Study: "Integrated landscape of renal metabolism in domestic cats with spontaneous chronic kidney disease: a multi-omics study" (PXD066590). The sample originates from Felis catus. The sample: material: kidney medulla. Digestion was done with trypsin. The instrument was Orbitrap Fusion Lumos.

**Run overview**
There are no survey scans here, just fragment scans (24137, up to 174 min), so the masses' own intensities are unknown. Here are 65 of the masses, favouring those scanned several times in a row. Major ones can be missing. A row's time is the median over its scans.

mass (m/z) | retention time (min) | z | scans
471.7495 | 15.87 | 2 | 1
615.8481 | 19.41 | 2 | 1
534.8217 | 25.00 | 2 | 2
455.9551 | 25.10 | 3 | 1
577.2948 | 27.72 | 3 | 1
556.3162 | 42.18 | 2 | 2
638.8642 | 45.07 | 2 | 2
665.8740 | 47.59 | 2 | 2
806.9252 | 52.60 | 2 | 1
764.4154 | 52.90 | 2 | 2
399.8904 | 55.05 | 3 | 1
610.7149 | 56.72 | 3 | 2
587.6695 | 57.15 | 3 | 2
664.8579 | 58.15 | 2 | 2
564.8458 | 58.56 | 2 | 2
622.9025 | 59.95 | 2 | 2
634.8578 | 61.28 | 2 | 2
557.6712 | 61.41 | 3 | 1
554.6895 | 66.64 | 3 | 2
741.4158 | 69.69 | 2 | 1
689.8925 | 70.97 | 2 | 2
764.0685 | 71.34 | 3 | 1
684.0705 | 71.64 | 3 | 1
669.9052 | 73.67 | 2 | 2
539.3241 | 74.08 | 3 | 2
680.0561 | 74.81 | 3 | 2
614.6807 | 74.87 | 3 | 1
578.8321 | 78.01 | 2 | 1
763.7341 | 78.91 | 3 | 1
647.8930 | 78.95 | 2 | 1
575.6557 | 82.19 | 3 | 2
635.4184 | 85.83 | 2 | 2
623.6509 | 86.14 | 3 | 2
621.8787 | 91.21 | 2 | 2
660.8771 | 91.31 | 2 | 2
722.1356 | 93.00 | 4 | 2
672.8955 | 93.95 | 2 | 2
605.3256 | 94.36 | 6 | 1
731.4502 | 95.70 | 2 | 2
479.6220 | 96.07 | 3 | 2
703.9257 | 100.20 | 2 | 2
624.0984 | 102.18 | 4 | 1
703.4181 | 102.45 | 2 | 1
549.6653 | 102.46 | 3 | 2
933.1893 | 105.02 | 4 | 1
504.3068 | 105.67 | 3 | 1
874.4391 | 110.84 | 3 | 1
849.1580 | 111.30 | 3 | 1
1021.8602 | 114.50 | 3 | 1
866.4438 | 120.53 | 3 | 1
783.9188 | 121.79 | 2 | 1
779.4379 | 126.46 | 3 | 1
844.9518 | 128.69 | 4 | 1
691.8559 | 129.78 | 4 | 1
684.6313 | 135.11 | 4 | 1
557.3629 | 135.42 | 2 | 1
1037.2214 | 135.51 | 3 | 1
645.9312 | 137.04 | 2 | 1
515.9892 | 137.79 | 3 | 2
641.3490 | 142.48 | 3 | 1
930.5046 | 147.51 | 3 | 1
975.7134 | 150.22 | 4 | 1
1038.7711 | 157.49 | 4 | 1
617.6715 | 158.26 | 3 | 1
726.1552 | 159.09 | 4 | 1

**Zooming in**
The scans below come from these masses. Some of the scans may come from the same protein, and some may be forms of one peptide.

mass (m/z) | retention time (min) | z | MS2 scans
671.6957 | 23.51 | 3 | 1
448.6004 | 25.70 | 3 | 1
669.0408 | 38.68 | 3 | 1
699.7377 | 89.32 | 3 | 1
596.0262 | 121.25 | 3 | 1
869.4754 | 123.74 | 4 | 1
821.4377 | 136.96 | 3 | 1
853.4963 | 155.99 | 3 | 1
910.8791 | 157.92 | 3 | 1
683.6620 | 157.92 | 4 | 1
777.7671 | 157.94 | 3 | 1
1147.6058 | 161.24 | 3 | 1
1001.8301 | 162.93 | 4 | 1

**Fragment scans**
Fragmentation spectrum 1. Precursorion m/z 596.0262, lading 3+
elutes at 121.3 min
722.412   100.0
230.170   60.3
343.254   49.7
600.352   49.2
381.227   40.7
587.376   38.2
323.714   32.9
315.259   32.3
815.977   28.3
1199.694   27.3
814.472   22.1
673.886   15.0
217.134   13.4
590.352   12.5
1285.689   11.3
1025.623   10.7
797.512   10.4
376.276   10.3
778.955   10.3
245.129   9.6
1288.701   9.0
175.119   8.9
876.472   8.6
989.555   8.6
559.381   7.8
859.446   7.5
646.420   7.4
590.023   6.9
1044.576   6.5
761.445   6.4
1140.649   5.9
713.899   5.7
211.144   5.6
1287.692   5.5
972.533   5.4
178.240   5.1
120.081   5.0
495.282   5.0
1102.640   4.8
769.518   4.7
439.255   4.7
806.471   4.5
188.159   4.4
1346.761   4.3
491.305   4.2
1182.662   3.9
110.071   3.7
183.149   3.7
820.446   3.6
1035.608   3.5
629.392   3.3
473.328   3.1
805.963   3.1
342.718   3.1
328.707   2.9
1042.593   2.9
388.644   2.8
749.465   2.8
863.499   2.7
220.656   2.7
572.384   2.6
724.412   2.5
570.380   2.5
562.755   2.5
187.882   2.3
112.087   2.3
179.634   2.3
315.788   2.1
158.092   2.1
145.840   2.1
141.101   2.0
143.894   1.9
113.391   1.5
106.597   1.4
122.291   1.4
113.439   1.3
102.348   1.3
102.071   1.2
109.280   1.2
Annotated peaks:
m/z 175.12: y1
m/z 646.42: y3
m/z 323.71: y3 2+
m/z 761.45: y4
m/z 381.23: y4 2+
m/z 876.47: y5
m/z 989.56: y6
m/z 495.28: y6 2+
m/z 1102.64: y7
m/z 1199.69: y8
m/z 600.35: y8 2+
m/z 1346.76: y9
m/z 673.89: y9 2+
m/z 722.41: y10 2+
m/z 343.25: b1
m/z 587.38: b3
m/z 797.51: b5
m/z 1025.62: b7
m/z 1140.65: b8
m/z 749.47: b9 2+
m/z 158.09: y1-NH3
m/z 629.39: y3-NH3
m/z 859.45: y5-NH3
m/z 972.53: y6-NH3
m/z 1182.66: y8-NH3
m/z 713.90: y10-NH3 2+
m/z 315.26: a1
m/z 559.38: a3
m/z 769.52: a5
m/z 590.02: parent-H2O 3+
m/z 590.35: parent-NH3 3+
m/z 183.15: internal-PI-CO
m/z 211.14: internal-PI
m/z 217.13: internal-PF-CO
m/z 245.13: internal-PF
m/z 439.26: internal-PIID
m/z 112.09: imm R-NH3
m/z 120.08: imm F
m/z 230.17: whole tag
ID: [+229.1629]-LPFPIIDDK[+229.1629]NR [firm, 99%]
Protein: Peroxiredoxin-6 (PRDX6, A0ABI7WDJ7)

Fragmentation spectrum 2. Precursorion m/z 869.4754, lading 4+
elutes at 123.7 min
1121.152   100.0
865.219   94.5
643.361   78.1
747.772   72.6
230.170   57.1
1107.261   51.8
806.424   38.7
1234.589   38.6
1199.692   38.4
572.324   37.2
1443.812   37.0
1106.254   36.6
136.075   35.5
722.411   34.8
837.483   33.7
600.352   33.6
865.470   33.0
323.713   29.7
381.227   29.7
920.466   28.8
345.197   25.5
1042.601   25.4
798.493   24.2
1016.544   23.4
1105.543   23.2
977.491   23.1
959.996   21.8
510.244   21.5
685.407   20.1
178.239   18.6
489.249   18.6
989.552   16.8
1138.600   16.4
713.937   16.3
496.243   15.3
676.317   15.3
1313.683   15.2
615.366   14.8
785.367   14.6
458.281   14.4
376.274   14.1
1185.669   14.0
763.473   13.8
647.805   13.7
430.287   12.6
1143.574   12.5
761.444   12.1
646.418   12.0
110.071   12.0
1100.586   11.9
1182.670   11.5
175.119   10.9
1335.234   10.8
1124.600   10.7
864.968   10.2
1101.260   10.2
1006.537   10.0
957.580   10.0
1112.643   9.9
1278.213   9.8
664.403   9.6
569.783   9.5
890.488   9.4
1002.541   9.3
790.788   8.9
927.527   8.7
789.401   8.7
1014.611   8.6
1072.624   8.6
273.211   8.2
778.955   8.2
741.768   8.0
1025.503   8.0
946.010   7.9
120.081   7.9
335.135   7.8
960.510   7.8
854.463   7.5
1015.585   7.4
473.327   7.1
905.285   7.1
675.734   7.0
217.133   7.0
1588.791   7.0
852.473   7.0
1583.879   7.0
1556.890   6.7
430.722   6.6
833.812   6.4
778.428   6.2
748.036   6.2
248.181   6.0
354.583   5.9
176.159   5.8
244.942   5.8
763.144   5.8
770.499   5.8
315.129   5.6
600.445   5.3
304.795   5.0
Against scan 1, the neutral mass is about 1688.82 Da heavier. Shared peaks include that scan's y3, y3 2+, y4, y4 2+, y6, y8, y8 2+ and y10 2+.
Annotated peaks:
m/z 175.12: y1
m/z 646.42: y3
m/z 323.71: y3 2+
m/z 761.44: y4
m/z 381.23: y4 2+
m/z 989.55: y6
m/z 1199.69: y8
m/z 600.35: y8 2+
m/z 1443.81: y10
m/z 722.41: y10 2+
m/z 1556.89: y11
m/z 778.96: y11 2+
m/z 957.58: y12 2+
m/z 1072.62: y14 2+
m/z 1121.15: y15 2+
m/z 747.77: y15 3+
m/z 1185.67: y16 2+
m/z 790.79: y16 3+
m/z 1278.21: y18 2+
m/z 852.47: y18 3+
m/z 1335.23: y19 2+
m/z 890.49: y19 3+
m/z 1006.54: y22 3+
m/z 345.20: b1
m/z 458.28: b2
m/z 572.32: b3
m/z 643.36: b4
m/z 806.42: b5
m/z 920.47: b6
m/z 977.49: b7
m/z 1105.54: b8
m/z 1234.59: b9
m/z 960.00: b13 2+
m/z 1016.54: b14 2+
m/z 1138.60: b16 2+
m/z 1182.67: y8-NH3
m/z 1112.64: y15-NH3 2+
m/z 789.40: b5-NH3
m/z 430.29: a2
m/z 615.37: a4
m/z 778.43: a5
m/z 864.97: parent-H2O 4+
m/z 865.22: parent-NH3 4+
m/z 315.13: internal-GQE
m/z 335.14: internal-YNG
m/z 685.41: internal-PTEK[+229.1629]
m/z 798.49: internal-PTEK[+229.1629]L
m/z 120.08: imm F
m/z 136.08: imm Y
m/z 230.17: whole tag
m/z 865.47: parent-NH3 4+ iso1
ID: [+229.1629]-DINAYNGQEPTEK[+229.1629]LPFPIIDDK[+229.1629]NR [firm, 99%]
Protein: Peroxiredoxin-6 (PRDX6, A0ABI7WDJ7)

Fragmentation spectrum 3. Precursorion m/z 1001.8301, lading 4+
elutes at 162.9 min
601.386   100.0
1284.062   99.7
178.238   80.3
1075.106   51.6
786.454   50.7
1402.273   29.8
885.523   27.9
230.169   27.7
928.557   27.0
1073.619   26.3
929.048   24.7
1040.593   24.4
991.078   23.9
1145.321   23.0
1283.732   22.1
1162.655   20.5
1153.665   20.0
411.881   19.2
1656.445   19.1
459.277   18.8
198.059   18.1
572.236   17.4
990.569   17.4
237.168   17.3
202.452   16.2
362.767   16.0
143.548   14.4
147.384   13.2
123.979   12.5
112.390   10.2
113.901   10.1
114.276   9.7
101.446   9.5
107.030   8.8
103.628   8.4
Annotated peaks:
m/z 601.39: y8 2+
m/z 928.56: y15 2+
m/z 1040.59: y27 3+
m/z 1073.62: y28 3+
m/z 459.28: b3
m/z 786.45: b6
m/z 885.52: b7
m/z 1075.11: b19 2+
m/z 1402.27: b26 2+
m/z 230.17: whole tag
ID: [+229.1629]-TGAIVDVPVGEELLGRVVDALGNAIDGK[+229.1629]GPIGSK[+229.1629] [tentative, 60%]
Protein: ATP synthase subunit alpha (ATP5F1A, A0ABI7YD11), if the peptide is right

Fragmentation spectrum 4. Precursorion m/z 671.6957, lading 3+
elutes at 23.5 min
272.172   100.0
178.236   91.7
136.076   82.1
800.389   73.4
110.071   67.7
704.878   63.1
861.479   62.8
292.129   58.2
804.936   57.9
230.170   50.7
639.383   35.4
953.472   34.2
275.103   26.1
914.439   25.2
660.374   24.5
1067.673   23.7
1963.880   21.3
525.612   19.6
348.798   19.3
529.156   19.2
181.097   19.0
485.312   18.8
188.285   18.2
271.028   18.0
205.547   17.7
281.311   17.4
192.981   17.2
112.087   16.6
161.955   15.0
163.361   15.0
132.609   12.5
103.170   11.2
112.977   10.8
Annotated peaks:
m/z 800.39: y11 2+
m/z 112.09: imm R-NH3
m/z 136.08: imm Y
m/z 230.17: whole tag
ID: [+229.1629]-AIETK[+229.1629]EEMGDYIR [tentative, 55%]
Protein: Coiled-coil domain-containing protein 93 (CCDC93, A0ABI7WLX0), if the peptide is right

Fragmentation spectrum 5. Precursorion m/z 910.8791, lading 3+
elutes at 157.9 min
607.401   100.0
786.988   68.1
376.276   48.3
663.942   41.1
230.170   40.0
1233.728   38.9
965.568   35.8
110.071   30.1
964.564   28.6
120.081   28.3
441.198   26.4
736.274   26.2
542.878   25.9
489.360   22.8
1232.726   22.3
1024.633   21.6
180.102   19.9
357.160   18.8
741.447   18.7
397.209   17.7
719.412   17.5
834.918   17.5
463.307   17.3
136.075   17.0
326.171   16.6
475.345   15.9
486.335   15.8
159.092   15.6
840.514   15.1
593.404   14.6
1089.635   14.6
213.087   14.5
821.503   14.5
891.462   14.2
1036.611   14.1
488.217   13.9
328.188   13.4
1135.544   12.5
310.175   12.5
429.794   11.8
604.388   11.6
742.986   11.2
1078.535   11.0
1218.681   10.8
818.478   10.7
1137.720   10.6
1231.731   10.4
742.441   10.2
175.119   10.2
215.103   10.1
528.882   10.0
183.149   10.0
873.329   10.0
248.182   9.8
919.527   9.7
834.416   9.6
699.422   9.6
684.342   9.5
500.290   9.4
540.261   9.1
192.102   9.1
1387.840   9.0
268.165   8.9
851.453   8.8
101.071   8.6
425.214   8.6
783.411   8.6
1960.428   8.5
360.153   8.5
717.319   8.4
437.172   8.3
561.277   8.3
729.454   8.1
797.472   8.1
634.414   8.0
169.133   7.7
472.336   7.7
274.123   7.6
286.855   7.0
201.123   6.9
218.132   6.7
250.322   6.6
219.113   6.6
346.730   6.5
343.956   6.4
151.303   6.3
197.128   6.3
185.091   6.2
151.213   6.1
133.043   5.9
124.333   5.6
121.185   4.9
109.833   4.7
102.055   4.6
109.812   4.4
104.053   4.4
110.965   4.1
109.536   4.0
Annotated peaks:
m/z 376.28: y1
m/z 489.36: y2
m/z 604.39: y3
m/z 719.41: y4
m/z 818.48: y5
m/z 919.53: y6
m/z 1089.64: y8
m/z 1218.68: y9
m/z 429.79: b4 2+
m/z 486.34: b5 2+
m/z 542.88: b6 2+
m/z 607.40: b7 2+
m/z 663.94: b8 2+
m/z 821.50: b10 2+
m/z 472.34: y2-NH3
m/z 102.06: imm E
m/z 159.09: imm W
m/z 230.17: whole tag
ID: [+229.1629]-K[+229.1629]GLTLIELWEGLTVDDIK[+229.1629] [firm, 99%]
Protein: Succinyl-CoA:3-ketoacid-coenzyme A transferase (OXCT1, A0ABI7Z214)

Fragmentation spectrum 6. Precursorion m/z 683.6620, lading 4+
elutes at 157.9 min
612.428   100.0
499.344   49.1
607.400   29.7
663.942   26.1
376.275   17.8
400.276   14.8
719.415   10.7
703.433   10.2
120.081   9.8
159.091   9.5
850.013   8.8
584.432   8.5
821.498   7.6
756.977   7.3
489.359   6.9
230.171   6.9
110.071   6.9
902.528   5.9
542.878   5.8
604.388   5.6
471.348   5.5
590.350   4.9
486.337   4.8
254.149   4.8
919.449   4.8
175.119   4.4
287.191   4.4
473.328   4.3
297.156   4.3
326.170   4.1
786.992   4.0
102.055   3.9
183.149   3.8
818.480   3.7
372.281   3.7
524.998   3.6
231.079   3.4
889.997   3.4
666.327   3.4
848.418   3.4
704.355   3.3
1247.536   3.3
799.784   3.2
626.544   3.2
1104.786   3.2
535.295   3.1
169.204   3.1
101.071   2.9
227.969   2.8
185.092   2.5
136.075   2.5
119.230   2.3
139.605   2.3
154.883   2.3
Annotated peaks:
m/z 376.28: y1
m/z 489.36: y2
m/z 604.39: y3
m/z 719.42: y4
m/z 818.48: y5
m/z 486.34: b5 2+
m/z 542.88: b6 2+
m/z 607.40: b7 2+
m/z 663.94: b8 2+
m/z 756.98: b9 2+
m/z 821.50: b10 2+
m/z 850.01: b11 2+
m/z 471.35: y2-H2O
m/z 102.06: imm E
m/z 159.09: imm W
m/z 230.17: whole tag
ID: [+229.1629]-K[+229.1629]GLTLIELWEGLTVDDIK[+229.1629] as its M+1 isotope [firm, 99%]
Protein: Succinyl-CoA:3-ketoacid-coenzyme A transferase (OXCT1, A0ABI7Z214)

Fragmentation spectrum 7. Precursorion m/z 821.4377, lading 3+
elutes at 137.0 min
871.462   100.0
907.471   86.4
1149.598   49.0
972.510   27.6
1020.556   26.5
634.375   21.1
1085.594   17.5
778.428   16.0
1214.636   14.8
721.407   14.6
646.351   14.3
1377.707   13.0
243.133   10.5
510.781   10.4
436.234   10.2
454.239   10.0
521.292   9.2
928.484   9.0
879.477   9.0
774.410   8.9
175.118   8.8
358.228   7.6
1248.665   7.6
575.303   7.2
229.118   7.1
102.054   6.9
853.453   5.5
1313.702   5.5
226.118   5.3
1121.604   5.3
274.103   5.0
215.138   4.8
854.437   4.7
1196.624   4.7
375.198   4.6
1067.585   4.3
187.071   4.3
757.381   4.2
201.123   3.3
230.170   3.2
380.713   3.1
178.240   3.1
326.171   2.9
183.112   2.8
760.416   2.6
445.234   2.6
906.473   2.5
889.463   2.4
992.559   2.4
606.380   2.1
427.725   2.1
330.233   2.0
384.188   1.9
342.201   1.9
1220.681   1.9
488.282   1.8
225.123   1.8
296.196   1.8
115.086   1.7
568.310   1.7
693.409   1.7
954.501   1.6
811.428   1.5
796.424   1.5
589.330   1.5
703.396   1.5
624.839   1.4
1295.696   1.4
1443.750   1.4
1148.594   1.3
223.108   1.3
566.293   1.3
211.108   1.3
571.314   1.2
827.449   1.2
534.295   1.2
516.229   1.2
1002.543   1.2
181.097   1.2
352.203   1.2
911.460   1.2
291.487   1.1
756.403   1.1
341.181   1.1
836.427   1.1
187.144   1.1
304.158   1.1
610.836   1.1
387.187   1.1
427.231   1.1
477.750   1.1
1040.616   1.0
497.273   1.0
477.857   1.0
Annotated peaks:
m/z 175.12: y1
m/z 304.16: y2
m/z 375.20: y3
m/z 488.28: y4
m/z 589.33: y5
m/z 646.35: y6
m/z 774.41: y7
m/z 871.46: y8
m/z 436.23: y8 2+
m/z 972.51: y9
m/z 1085.59: y10
m/z 1214.64: y11
m/z 1313.70: y12
m/z 358.23: b1
m/z 521.29: b2
m/z 634.38: b3
m/z 721.41: b4
m/z 778.43: b5
m/z 907.47: b6
m/z 1020.56: b7
m/z 1149.60: b8
m/z 1248.67: b9
m/z 1377.71: b10
m/z 571.31: y5-H2O
m/z 756.40: y7-H2O
m/z 757.38: y7-NH3
m/z 853.45: y8-H2O
m/z 854.44: y8-NH3
m/z 427.23: y8-H2O 2+
m/z 427.73: y8-NH3 2+
m/z 954.50: y9-H2O
m/z 477.75: y9-H2O 2+
m/z 1067.59: y10-H2O
m/z 534.30: y10-H2O 2+
m/z 1196.62: y11-H2O
m/z 1295.70: y12-H2O
m/z 703.40: b4-H2O
m/z 760.42: b5-H2O
m/z 889.46: b6-H2O
m/z 1002.54: b7-H2O
m/z 330.23: a1
m/z 606.38: a3
m/z 693.41: a4
m/z 879.48: a6
m/z 992.56: a7
m/z 1121.60: a8
m/z 183.11: internal-LS-H2O
m/z 187.07: internal-GE
m/z 187.14: internal-LT-CO
m/z 201.12: internal-LS
m/z 211.11: internal-EV-H2O
m/z 215.14: internal-LT
m/z 225.12: internal-EL-H2O
m/z 226.12: internal-PQ
m/z 229.12: internal-EV
m/z 243.13: internal-EL
m/z 274.10: internal-SGE
m/z 342.20: internal-LEV
m/z 384.19: internal-TPQG
m/z 387.19: internal-LSGE
m/z 497.27: internal-PQGTL
m/z 568.31: internal-PQGTLA
m/z 102.05: imm E
m/z 230.17: whole tag
ID: [+229.1629]-QYLSGELEVELTPQGTLAER [firm, 99%]
Protein: Succinyl-CoA:3-ketoacid-coenzyme A transferase (OXCT1, A0ABI7Z214)

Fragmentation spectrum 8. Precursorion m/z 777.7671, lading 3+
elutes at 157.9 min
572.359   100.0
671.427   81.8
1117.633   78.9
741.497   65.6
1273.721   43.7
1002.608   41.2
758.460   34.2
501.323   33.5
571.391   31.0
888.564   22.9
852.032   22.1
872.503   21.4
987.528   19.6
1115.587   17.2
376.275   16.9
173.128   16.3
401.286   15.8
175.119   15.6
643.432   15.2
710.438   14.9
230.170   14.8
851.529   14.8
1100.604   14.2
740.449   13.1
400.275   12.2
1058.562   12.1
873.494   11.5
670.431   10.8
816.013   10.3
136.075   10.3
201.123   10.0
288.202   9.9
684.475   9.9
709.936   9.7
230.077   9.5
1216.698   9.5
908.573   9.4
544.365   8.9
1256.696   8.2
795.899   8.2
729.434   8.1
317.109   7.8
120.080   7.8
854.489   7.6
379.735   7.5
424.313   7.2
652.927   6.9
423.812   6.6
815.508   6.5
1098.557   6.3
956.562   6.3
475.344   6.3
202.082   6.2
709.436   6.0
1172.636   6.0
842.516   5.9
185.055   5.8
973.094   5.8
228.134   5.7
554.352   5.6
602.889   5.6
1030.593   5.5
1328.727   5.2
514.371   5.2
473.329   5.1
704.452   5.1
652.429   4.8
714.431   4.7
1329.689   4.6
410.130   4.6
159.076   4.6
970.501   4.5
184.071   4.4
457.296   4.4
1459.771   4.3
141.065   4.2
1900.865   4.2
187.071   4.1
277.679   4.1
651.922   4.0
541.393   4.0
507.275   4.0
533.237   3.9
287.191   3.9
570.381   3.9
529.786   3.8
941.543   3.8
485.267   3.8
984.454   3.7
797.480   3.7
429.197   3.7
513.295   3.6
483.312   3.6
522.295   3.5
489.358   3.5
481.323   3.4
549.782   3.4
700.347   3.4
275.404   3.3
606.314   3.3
Annotated peaks:
m/z 175.12: y1
m/z 288.20: y2
m/z 401.29: y3
m/z 514.37: y4
m/z 571.39: y5
m/z 684.48: y6
m/z 741.50: y7
m/z 888.56: y8
m/z 1002.61: y9
m/z 1117.63: y10
m/z 1216.70: y11
m/z 1273.72: y12
m/z 287.19: b1
m/z 400.28: b2
m/z 501.32: b3
m/z 572.36: b4
m/z 671.43: b5
m/z 758.46: b6
m/z 872.50: b7
m/z 987.53: b8
m/z 1058.56: b9
m/z 1115.59: b10
m/z 1329.69: b12
m/z 1100.60: y10-NH3
m/z 1256.70: y12-NH3
m/z 483.31: b3-H2O
m/z 554.35: b4-H2O
m/z 740.45: b6-H2O
m/z 854.49: b7-H2O
m/z 970.50: b8-NH3
m/z 1098.56: b10-NH3
m/z 473.33: a3
m/z 544.37: a4
m/z 643.43: a5
m/z 159.08: internal-N[+0.9840]A-CO
m/z 184.07: internal-SN-H2O
m/z 187.07: internal-N[+0.9840]A
m/z 202.08: internal-SN
m/z 228.13: internal-AGV
m/z 230.08: internal-NN[+0.9840]
m/z 317.11: internal-SNN[+0.9840]
m/z 120.08: imm F
m/z 230.17: whole tag
ID: [+229.1629]-GLTAVSNN[+0.9840]AGVDNFGLGLLLR [firm, 98%]
Protein: Succinyl-CoA:3-ketoacid-coenzyme A transferase (OXCT1, A0ABI7Z214)

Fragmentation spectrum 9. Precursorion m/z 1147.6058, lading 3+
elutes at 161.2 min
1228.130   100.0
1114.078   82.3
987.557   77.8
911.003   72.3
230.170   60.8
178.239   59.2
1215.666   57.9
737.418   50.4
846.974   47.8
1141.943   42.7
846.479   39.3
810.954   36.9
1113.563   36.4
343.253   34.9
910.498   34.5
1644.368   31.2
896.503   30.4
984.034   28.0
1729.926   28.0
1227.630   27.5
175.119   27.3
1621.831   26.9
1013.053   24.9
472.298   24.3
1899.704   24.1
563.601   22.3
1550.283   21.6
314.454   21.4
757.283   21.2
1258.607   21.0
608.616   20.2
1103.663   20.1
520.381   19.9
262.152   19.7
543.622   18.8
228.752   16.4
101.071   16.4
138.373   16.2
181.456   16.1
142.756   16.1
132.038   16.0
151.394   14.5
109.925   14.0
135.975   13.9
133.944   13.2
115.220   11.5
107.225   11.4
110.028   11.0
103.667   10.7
Annotated peaks:
m/z 175.12: y1
m/z 262.15: y2
m/z 987.56: y9
m/z 1215.67: y11
m/z 1621.83: y15
m/z 343.25: b1
m/z 472.30: b2
m/z 737.42: b11 2+
m/z 810.95: b12 2+
m/z 846.48: b13 2+
m/z 910.50: b14 2+
m/z 984.03: b15 2+
m/z 1113.56: b18 2+
m/z 1227.63: b20 2+
m/z 1141.94: parent-NH3 3+
m/z 101.07: imm Q
m/z 230.17: whole tag
m/z 846.97: b13 2+ iso1
m/z 911.00: b14 2+ iso1
ID: [+229.1629]-LELAQYREVAAFAQFGSDLDAATQQLLSR [good, 90%]
Protein: ATP synthase subunit alpha (ATP5F1A, A0ABI7YD11)

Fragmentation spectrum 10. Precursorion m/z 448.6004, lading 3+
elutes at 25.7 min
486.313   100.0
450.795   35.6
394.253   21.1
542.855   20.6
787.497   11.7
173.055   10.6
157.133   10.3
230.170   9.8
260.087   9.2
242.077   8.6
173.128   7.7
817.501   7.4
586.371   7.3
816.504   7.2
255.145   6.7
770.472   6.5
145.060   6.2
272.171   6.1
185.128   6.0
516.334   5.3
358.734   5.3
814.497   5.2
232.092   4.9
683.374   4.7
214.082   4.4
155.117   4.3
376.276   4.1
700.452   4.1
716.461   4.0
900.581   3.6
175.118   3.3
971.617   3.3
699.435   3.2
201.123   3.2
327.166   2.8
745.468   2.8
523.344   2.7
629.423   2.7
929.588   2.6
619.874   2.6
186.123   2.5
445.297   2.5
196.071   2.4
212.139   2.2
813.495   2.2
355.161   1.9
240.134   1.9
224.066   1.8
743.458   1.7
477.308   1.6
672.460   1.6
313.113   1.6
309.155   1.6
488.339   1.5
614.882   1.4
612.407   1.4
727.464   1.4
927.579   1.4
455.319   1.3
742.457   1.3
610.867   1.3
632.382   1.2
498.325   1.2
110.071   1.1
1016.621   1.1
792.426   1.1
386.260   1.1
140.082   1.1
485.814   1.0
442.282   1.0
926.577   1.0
Annotated peaks:
m/z 175.12: y1
m/z 272.17: y2
m/z 629.42: y3
m/z 716.46: y4
m/z 358.73: y4 2+
m/z 787.50: y5
m/z 394.25: y5 2+
m/z 900.58: y6
m/z 450.80: y6 2+
m/z 971.62: y7
m/z 486.31: y7 2+
m/z 542.86: y8 2+
m/z 586.37: y9 2+
m/z 614.88: y10 2+
m/z 173.06: b2
m/z 260.09: b3
m/z 255.15: y2-NH3
m/z 612.41: y3-NH3
m/z 699.44: y4-NH3
m/z 770.47: y5-NH3
m/z 442.28: y6-NH3 2+
m/z 477.31: y7-H2O 2+
m/z 242.08: b3-H2O
m/z 355.16: b4-H2O
m/z 145.06: a2
m/z 232.09: a3
m/z 157.13: internal-IA-CO
m/z 173.13: internal-SI-CO
m/z 185.13: internal-IA
m/z 201.12: internal-SI
m/z 445.30: internal-SK[+229.1629]
m/z 455.32: internal-K[+229.1629]P
m/z 498.33: internal-ASK[+229.1629]-H2O
m/z 516.33: internal-ASK[+229.1629]
m/z 230.17: whole tag
ID: DGSIAIASK[+229.1629]PR [firm, 99%]
Protein: Succinyl-CoA:3-ketoacid-coenzyme A transferase (OXCT1, A0ABI7Z214)

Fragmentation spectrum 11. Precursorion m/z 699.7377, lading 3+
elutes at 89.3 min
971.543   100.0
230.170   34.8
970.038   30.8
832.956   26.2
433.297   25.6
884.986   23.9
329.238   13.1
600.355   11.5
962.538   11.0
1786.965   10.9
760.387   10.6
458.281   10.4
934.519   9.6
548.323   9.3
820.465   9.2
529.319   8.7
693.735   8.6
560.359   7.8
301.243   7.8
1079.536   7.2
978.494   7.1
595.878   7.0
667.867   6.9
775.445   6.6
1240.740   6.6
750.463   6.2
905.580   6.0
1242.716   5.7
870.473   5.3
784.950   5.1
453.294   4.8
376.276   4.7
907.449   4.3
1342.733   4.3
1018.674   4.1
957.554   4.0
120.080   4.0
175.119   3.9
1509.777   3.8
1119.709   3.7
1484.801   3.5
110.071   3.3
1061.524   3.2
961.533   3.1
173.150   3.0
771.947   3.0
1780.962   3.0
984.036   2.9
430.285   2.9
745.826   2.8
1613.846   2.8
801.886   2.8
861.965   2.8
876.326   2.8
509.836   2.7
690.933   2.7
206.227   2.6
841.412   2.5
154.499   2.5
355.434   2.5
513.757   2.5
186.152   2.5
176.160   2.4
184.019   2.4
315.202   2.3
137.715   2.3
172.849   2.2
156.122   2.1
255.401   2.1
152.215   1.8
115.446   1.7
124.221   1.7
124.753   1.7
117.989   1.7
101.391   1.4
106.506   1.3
Annotated peaks:
m/z 376.28: y1
m/z 433.30: y2
m/z 548.32: y3
m/z 905.58: y4
m/z 453.29: y4 2+
m/z 1018.67: y5
m/z 509.84: y5 2+
m/z 1119.71: y6
m/z 560.36: y6 2+
m/z 595.88: y7 2+
m/z 784.95: y10 2+
m/z 820.47: y11 2+
m/z 884.99: y12 2+
m/z 329.24: b1
m/z 458.28: b2
m/z 529.32: b3
m/z 600.36: b4
m/z 760.39: b5
m/z 907.45: b6
m/z 978.49: b7
m/z 1079.54: b8
m/z 775.45: b10 2+
m/z 832.96: b11 2+
m/z 1061.52: b8-H2O
m/z 301.24: a1
m/z 430.29: a2
m/z 693.74: parent-H2O 3+
m/z 120.08: imm F
m/z 230.17: whole tag
ID: [+229.1629]-VEAAC[+57.0215]FATIK[+229.1629]DGK[+229.1629] [firm, 99%]
Protein: Isocitrate dehydrogenase [NAD] subunit, mitochondrial (IDH3A, A0ABI7Z6N7)

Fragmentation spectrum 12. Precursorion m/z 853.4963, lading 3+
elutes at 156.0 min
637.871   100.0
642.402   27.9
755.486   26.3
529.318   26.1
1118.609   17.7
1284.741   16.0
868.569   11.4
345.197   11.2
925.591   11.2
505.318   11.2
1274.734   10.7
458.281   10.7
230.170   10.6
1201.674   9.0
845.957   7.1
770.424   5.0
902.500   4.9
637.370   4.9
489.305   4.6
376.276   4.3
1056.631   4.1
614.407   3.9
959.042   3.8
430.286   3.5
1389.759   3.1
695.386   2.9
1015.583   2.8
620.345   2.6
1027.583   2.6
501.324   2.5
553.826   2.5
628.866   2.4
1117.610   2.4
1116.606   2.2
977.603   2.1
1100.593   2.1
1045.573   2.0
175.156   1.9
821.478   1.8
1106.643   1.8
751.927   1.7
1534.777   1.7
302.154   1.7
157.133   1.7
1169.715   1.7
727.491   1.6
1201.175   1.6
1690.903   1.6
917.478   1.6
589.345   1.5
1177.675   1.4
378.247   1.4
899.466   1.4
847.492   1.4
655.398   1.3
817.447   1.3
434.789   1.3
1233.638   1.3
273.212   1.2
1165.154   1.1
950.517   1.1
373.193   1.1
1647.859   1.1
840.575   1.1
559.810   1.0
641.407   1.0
Annotated peaks:
m/z 376.28: y1
m/z 505.32: y2
m/z 620.35: y3
m/z 977.60: y4
m/z 489.31: y4 2+
m/z 1106.64: y5
m/z 553.83: y5 2+
m/z 1177.68: y6
m/z 589.35: y6 2+
m/z 1274.73: y7
m/z 637.87: y7 2+
m/z 1389.76: y8
m/z 695.39: y8 2+
m/z 751.93: y9 2+
m/z 817.45: y10 2+
m/z 1690.90: y11
m/z 845.96: y11 2+
m/z 902.50: y12 2+
m/z 959.04: y13 2+
m/z 1015.58: y14 2+
m/z 345.20: b1
m/z 458.28: b2
m/z 529.32: b3
m/z 642.40: b4
m/z 755.49: b5
m/z 868.57: b6
m/z 925.59: b7
m/z 1056.63: b8
m/z 1169.72: b9
m/z 1284.74: b10
m/z 1027.58: b15 2+
m/z 628.87: y7-H2O 2+
m/z 430.29: a2
m/z 501.32: a3
m/z 614.41: a4
m/z 727.49: a5
m/z 840.58: a6
m/z 847.49: parent-H2O 3+
m/z 302.15: internal-LGM
m/z 655.40: internal-PAEK[+229.1629]
m/z 770.42: internal-PAEK[+229.1629]D
m/z 899.47: internal-PAEK[+229.1629]DE
m/z 230.17: whole tag
ID: [+229.1629]-DLAILLGMLDPAEK[+229.1629]DEK[+229.1629] [firm, 99%]
Protein: Peroxiredoxin-6 (PRDX6, A0ABI7WDJ7)

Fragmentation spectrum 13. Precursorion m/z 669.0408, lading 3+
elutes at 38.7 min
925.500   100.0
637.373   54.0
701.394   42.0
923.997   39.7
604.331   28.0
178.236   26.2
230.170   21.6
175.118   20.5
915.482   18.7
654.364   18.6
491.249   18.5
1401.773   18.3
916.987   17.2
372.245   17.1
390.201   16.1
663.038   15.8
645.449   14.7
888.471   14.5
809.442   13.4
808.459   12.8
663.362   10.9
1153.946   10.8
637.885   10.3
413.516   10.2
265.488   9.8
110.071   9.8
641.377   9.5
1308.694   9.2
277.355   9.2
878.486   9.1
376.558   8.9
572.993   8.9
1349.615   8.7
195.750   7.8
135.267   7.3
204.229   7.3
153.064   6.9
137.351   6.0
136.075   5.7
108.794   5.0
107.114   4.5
Annotated peaks:
m/z 175.12: y1
m/z 1401.77: y10
m/z 808.46: y12 2+
m/z 390.20: b1
m/z 491.25: b2
m/z 604.33: b3
m/z 701.39: b4
m/z 809.44: b10 2+
m/z 663.04: parent-H2O 3+
m/z 663.36: parent-NH3 3+
m/z 230.17: whole tag
ID: [+229.1629]-C[+57.0215]TLPLTGK[+229.1629]QC[+57.0215]VNR [firm, 99%]
Protein: Succinyl-CoA:3-ketoacid-coenzyme A transferase (OXCT1, A0ABI7Z214)

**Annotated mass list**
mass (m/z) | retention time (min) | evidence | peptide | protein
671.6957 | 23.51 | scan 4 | [+229.1629]-AIETK[+229.1629]EEMGDYIR (uncertain) | CCDC93, if the peptide is right
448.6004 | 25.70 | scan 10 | DGSIAIASK[+229.1629]PR | OXCT1
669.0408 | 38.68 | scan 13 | [+229.1629]-C[+57.0215]TLPLTGK[+229.1629]QC[+57.0215]VNR | OXCT1
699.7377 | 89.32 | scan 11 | [+229.1629]-VEAAC[+57.0215]FATIK[+229.1629]DGK[+229.1629] | IDH3A
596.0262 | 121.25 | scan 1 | [+229.1629]-LPFPIIDDK[+229.1629]NR | PRDX6
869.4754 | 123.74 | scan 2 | [+229.1629]-DINAYNGQEPTEK[+229.1629]LPFPIIDDK[+229.1629]NR | PRDX6
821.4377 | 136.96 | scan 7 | [+229.1629]-QYLSGELEVELTPQGTLAER | OXCT1
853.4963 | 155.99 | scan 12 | [+229.1629]-DLAILLGMLDPAEK[+229.1629]DEK[+229.1629] | PRDX6
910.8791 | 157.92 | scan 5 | [+229.1629]-K[+229.1629]GLTLIELWEGLTVDDIK[+229.1629] | OXCT1
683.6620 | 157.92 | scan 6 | [+229.1629]-K[+229.1629]GLTLIELWEGLTVDDIK[+229.1629] as its M+1 isotope | OXCT1
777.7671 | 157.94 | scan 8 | [+229.1629]-GLTAVSNN[+0.9840]AGVDNFGLGLLLR | OXCT1
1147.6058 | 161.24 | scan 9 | [+229.1629]-LELAQYREVAAFAQFGSDLDAATQQLLSR | ATP5F1A
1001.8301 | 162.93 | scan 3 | [+229.1629]-TGAIVDVPVGEELLGRVVDALGNAIDGK[+229.1629]GPIGSK[+229.1629] (uncertain) | ATP5F1A, if the peptide is right

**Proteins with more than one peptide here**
- Scans 1, 2 and 12: 3 peptides of Peroxiredoxin-6 (PRDX6, A0ABI7WDJ7). These scans cover residues 85-125 of its 224 residues.
- Scans 5, 6, 7, 8, 10 and 13: 5 peptides of Succinyl-CoA:3-ketoacid-coenzyme A transferase (OXCT1, A0ABI7Z214). These scans cover residues 84-104, 125-144, 177-187, 456-468 and 482-499 of its 520 residues.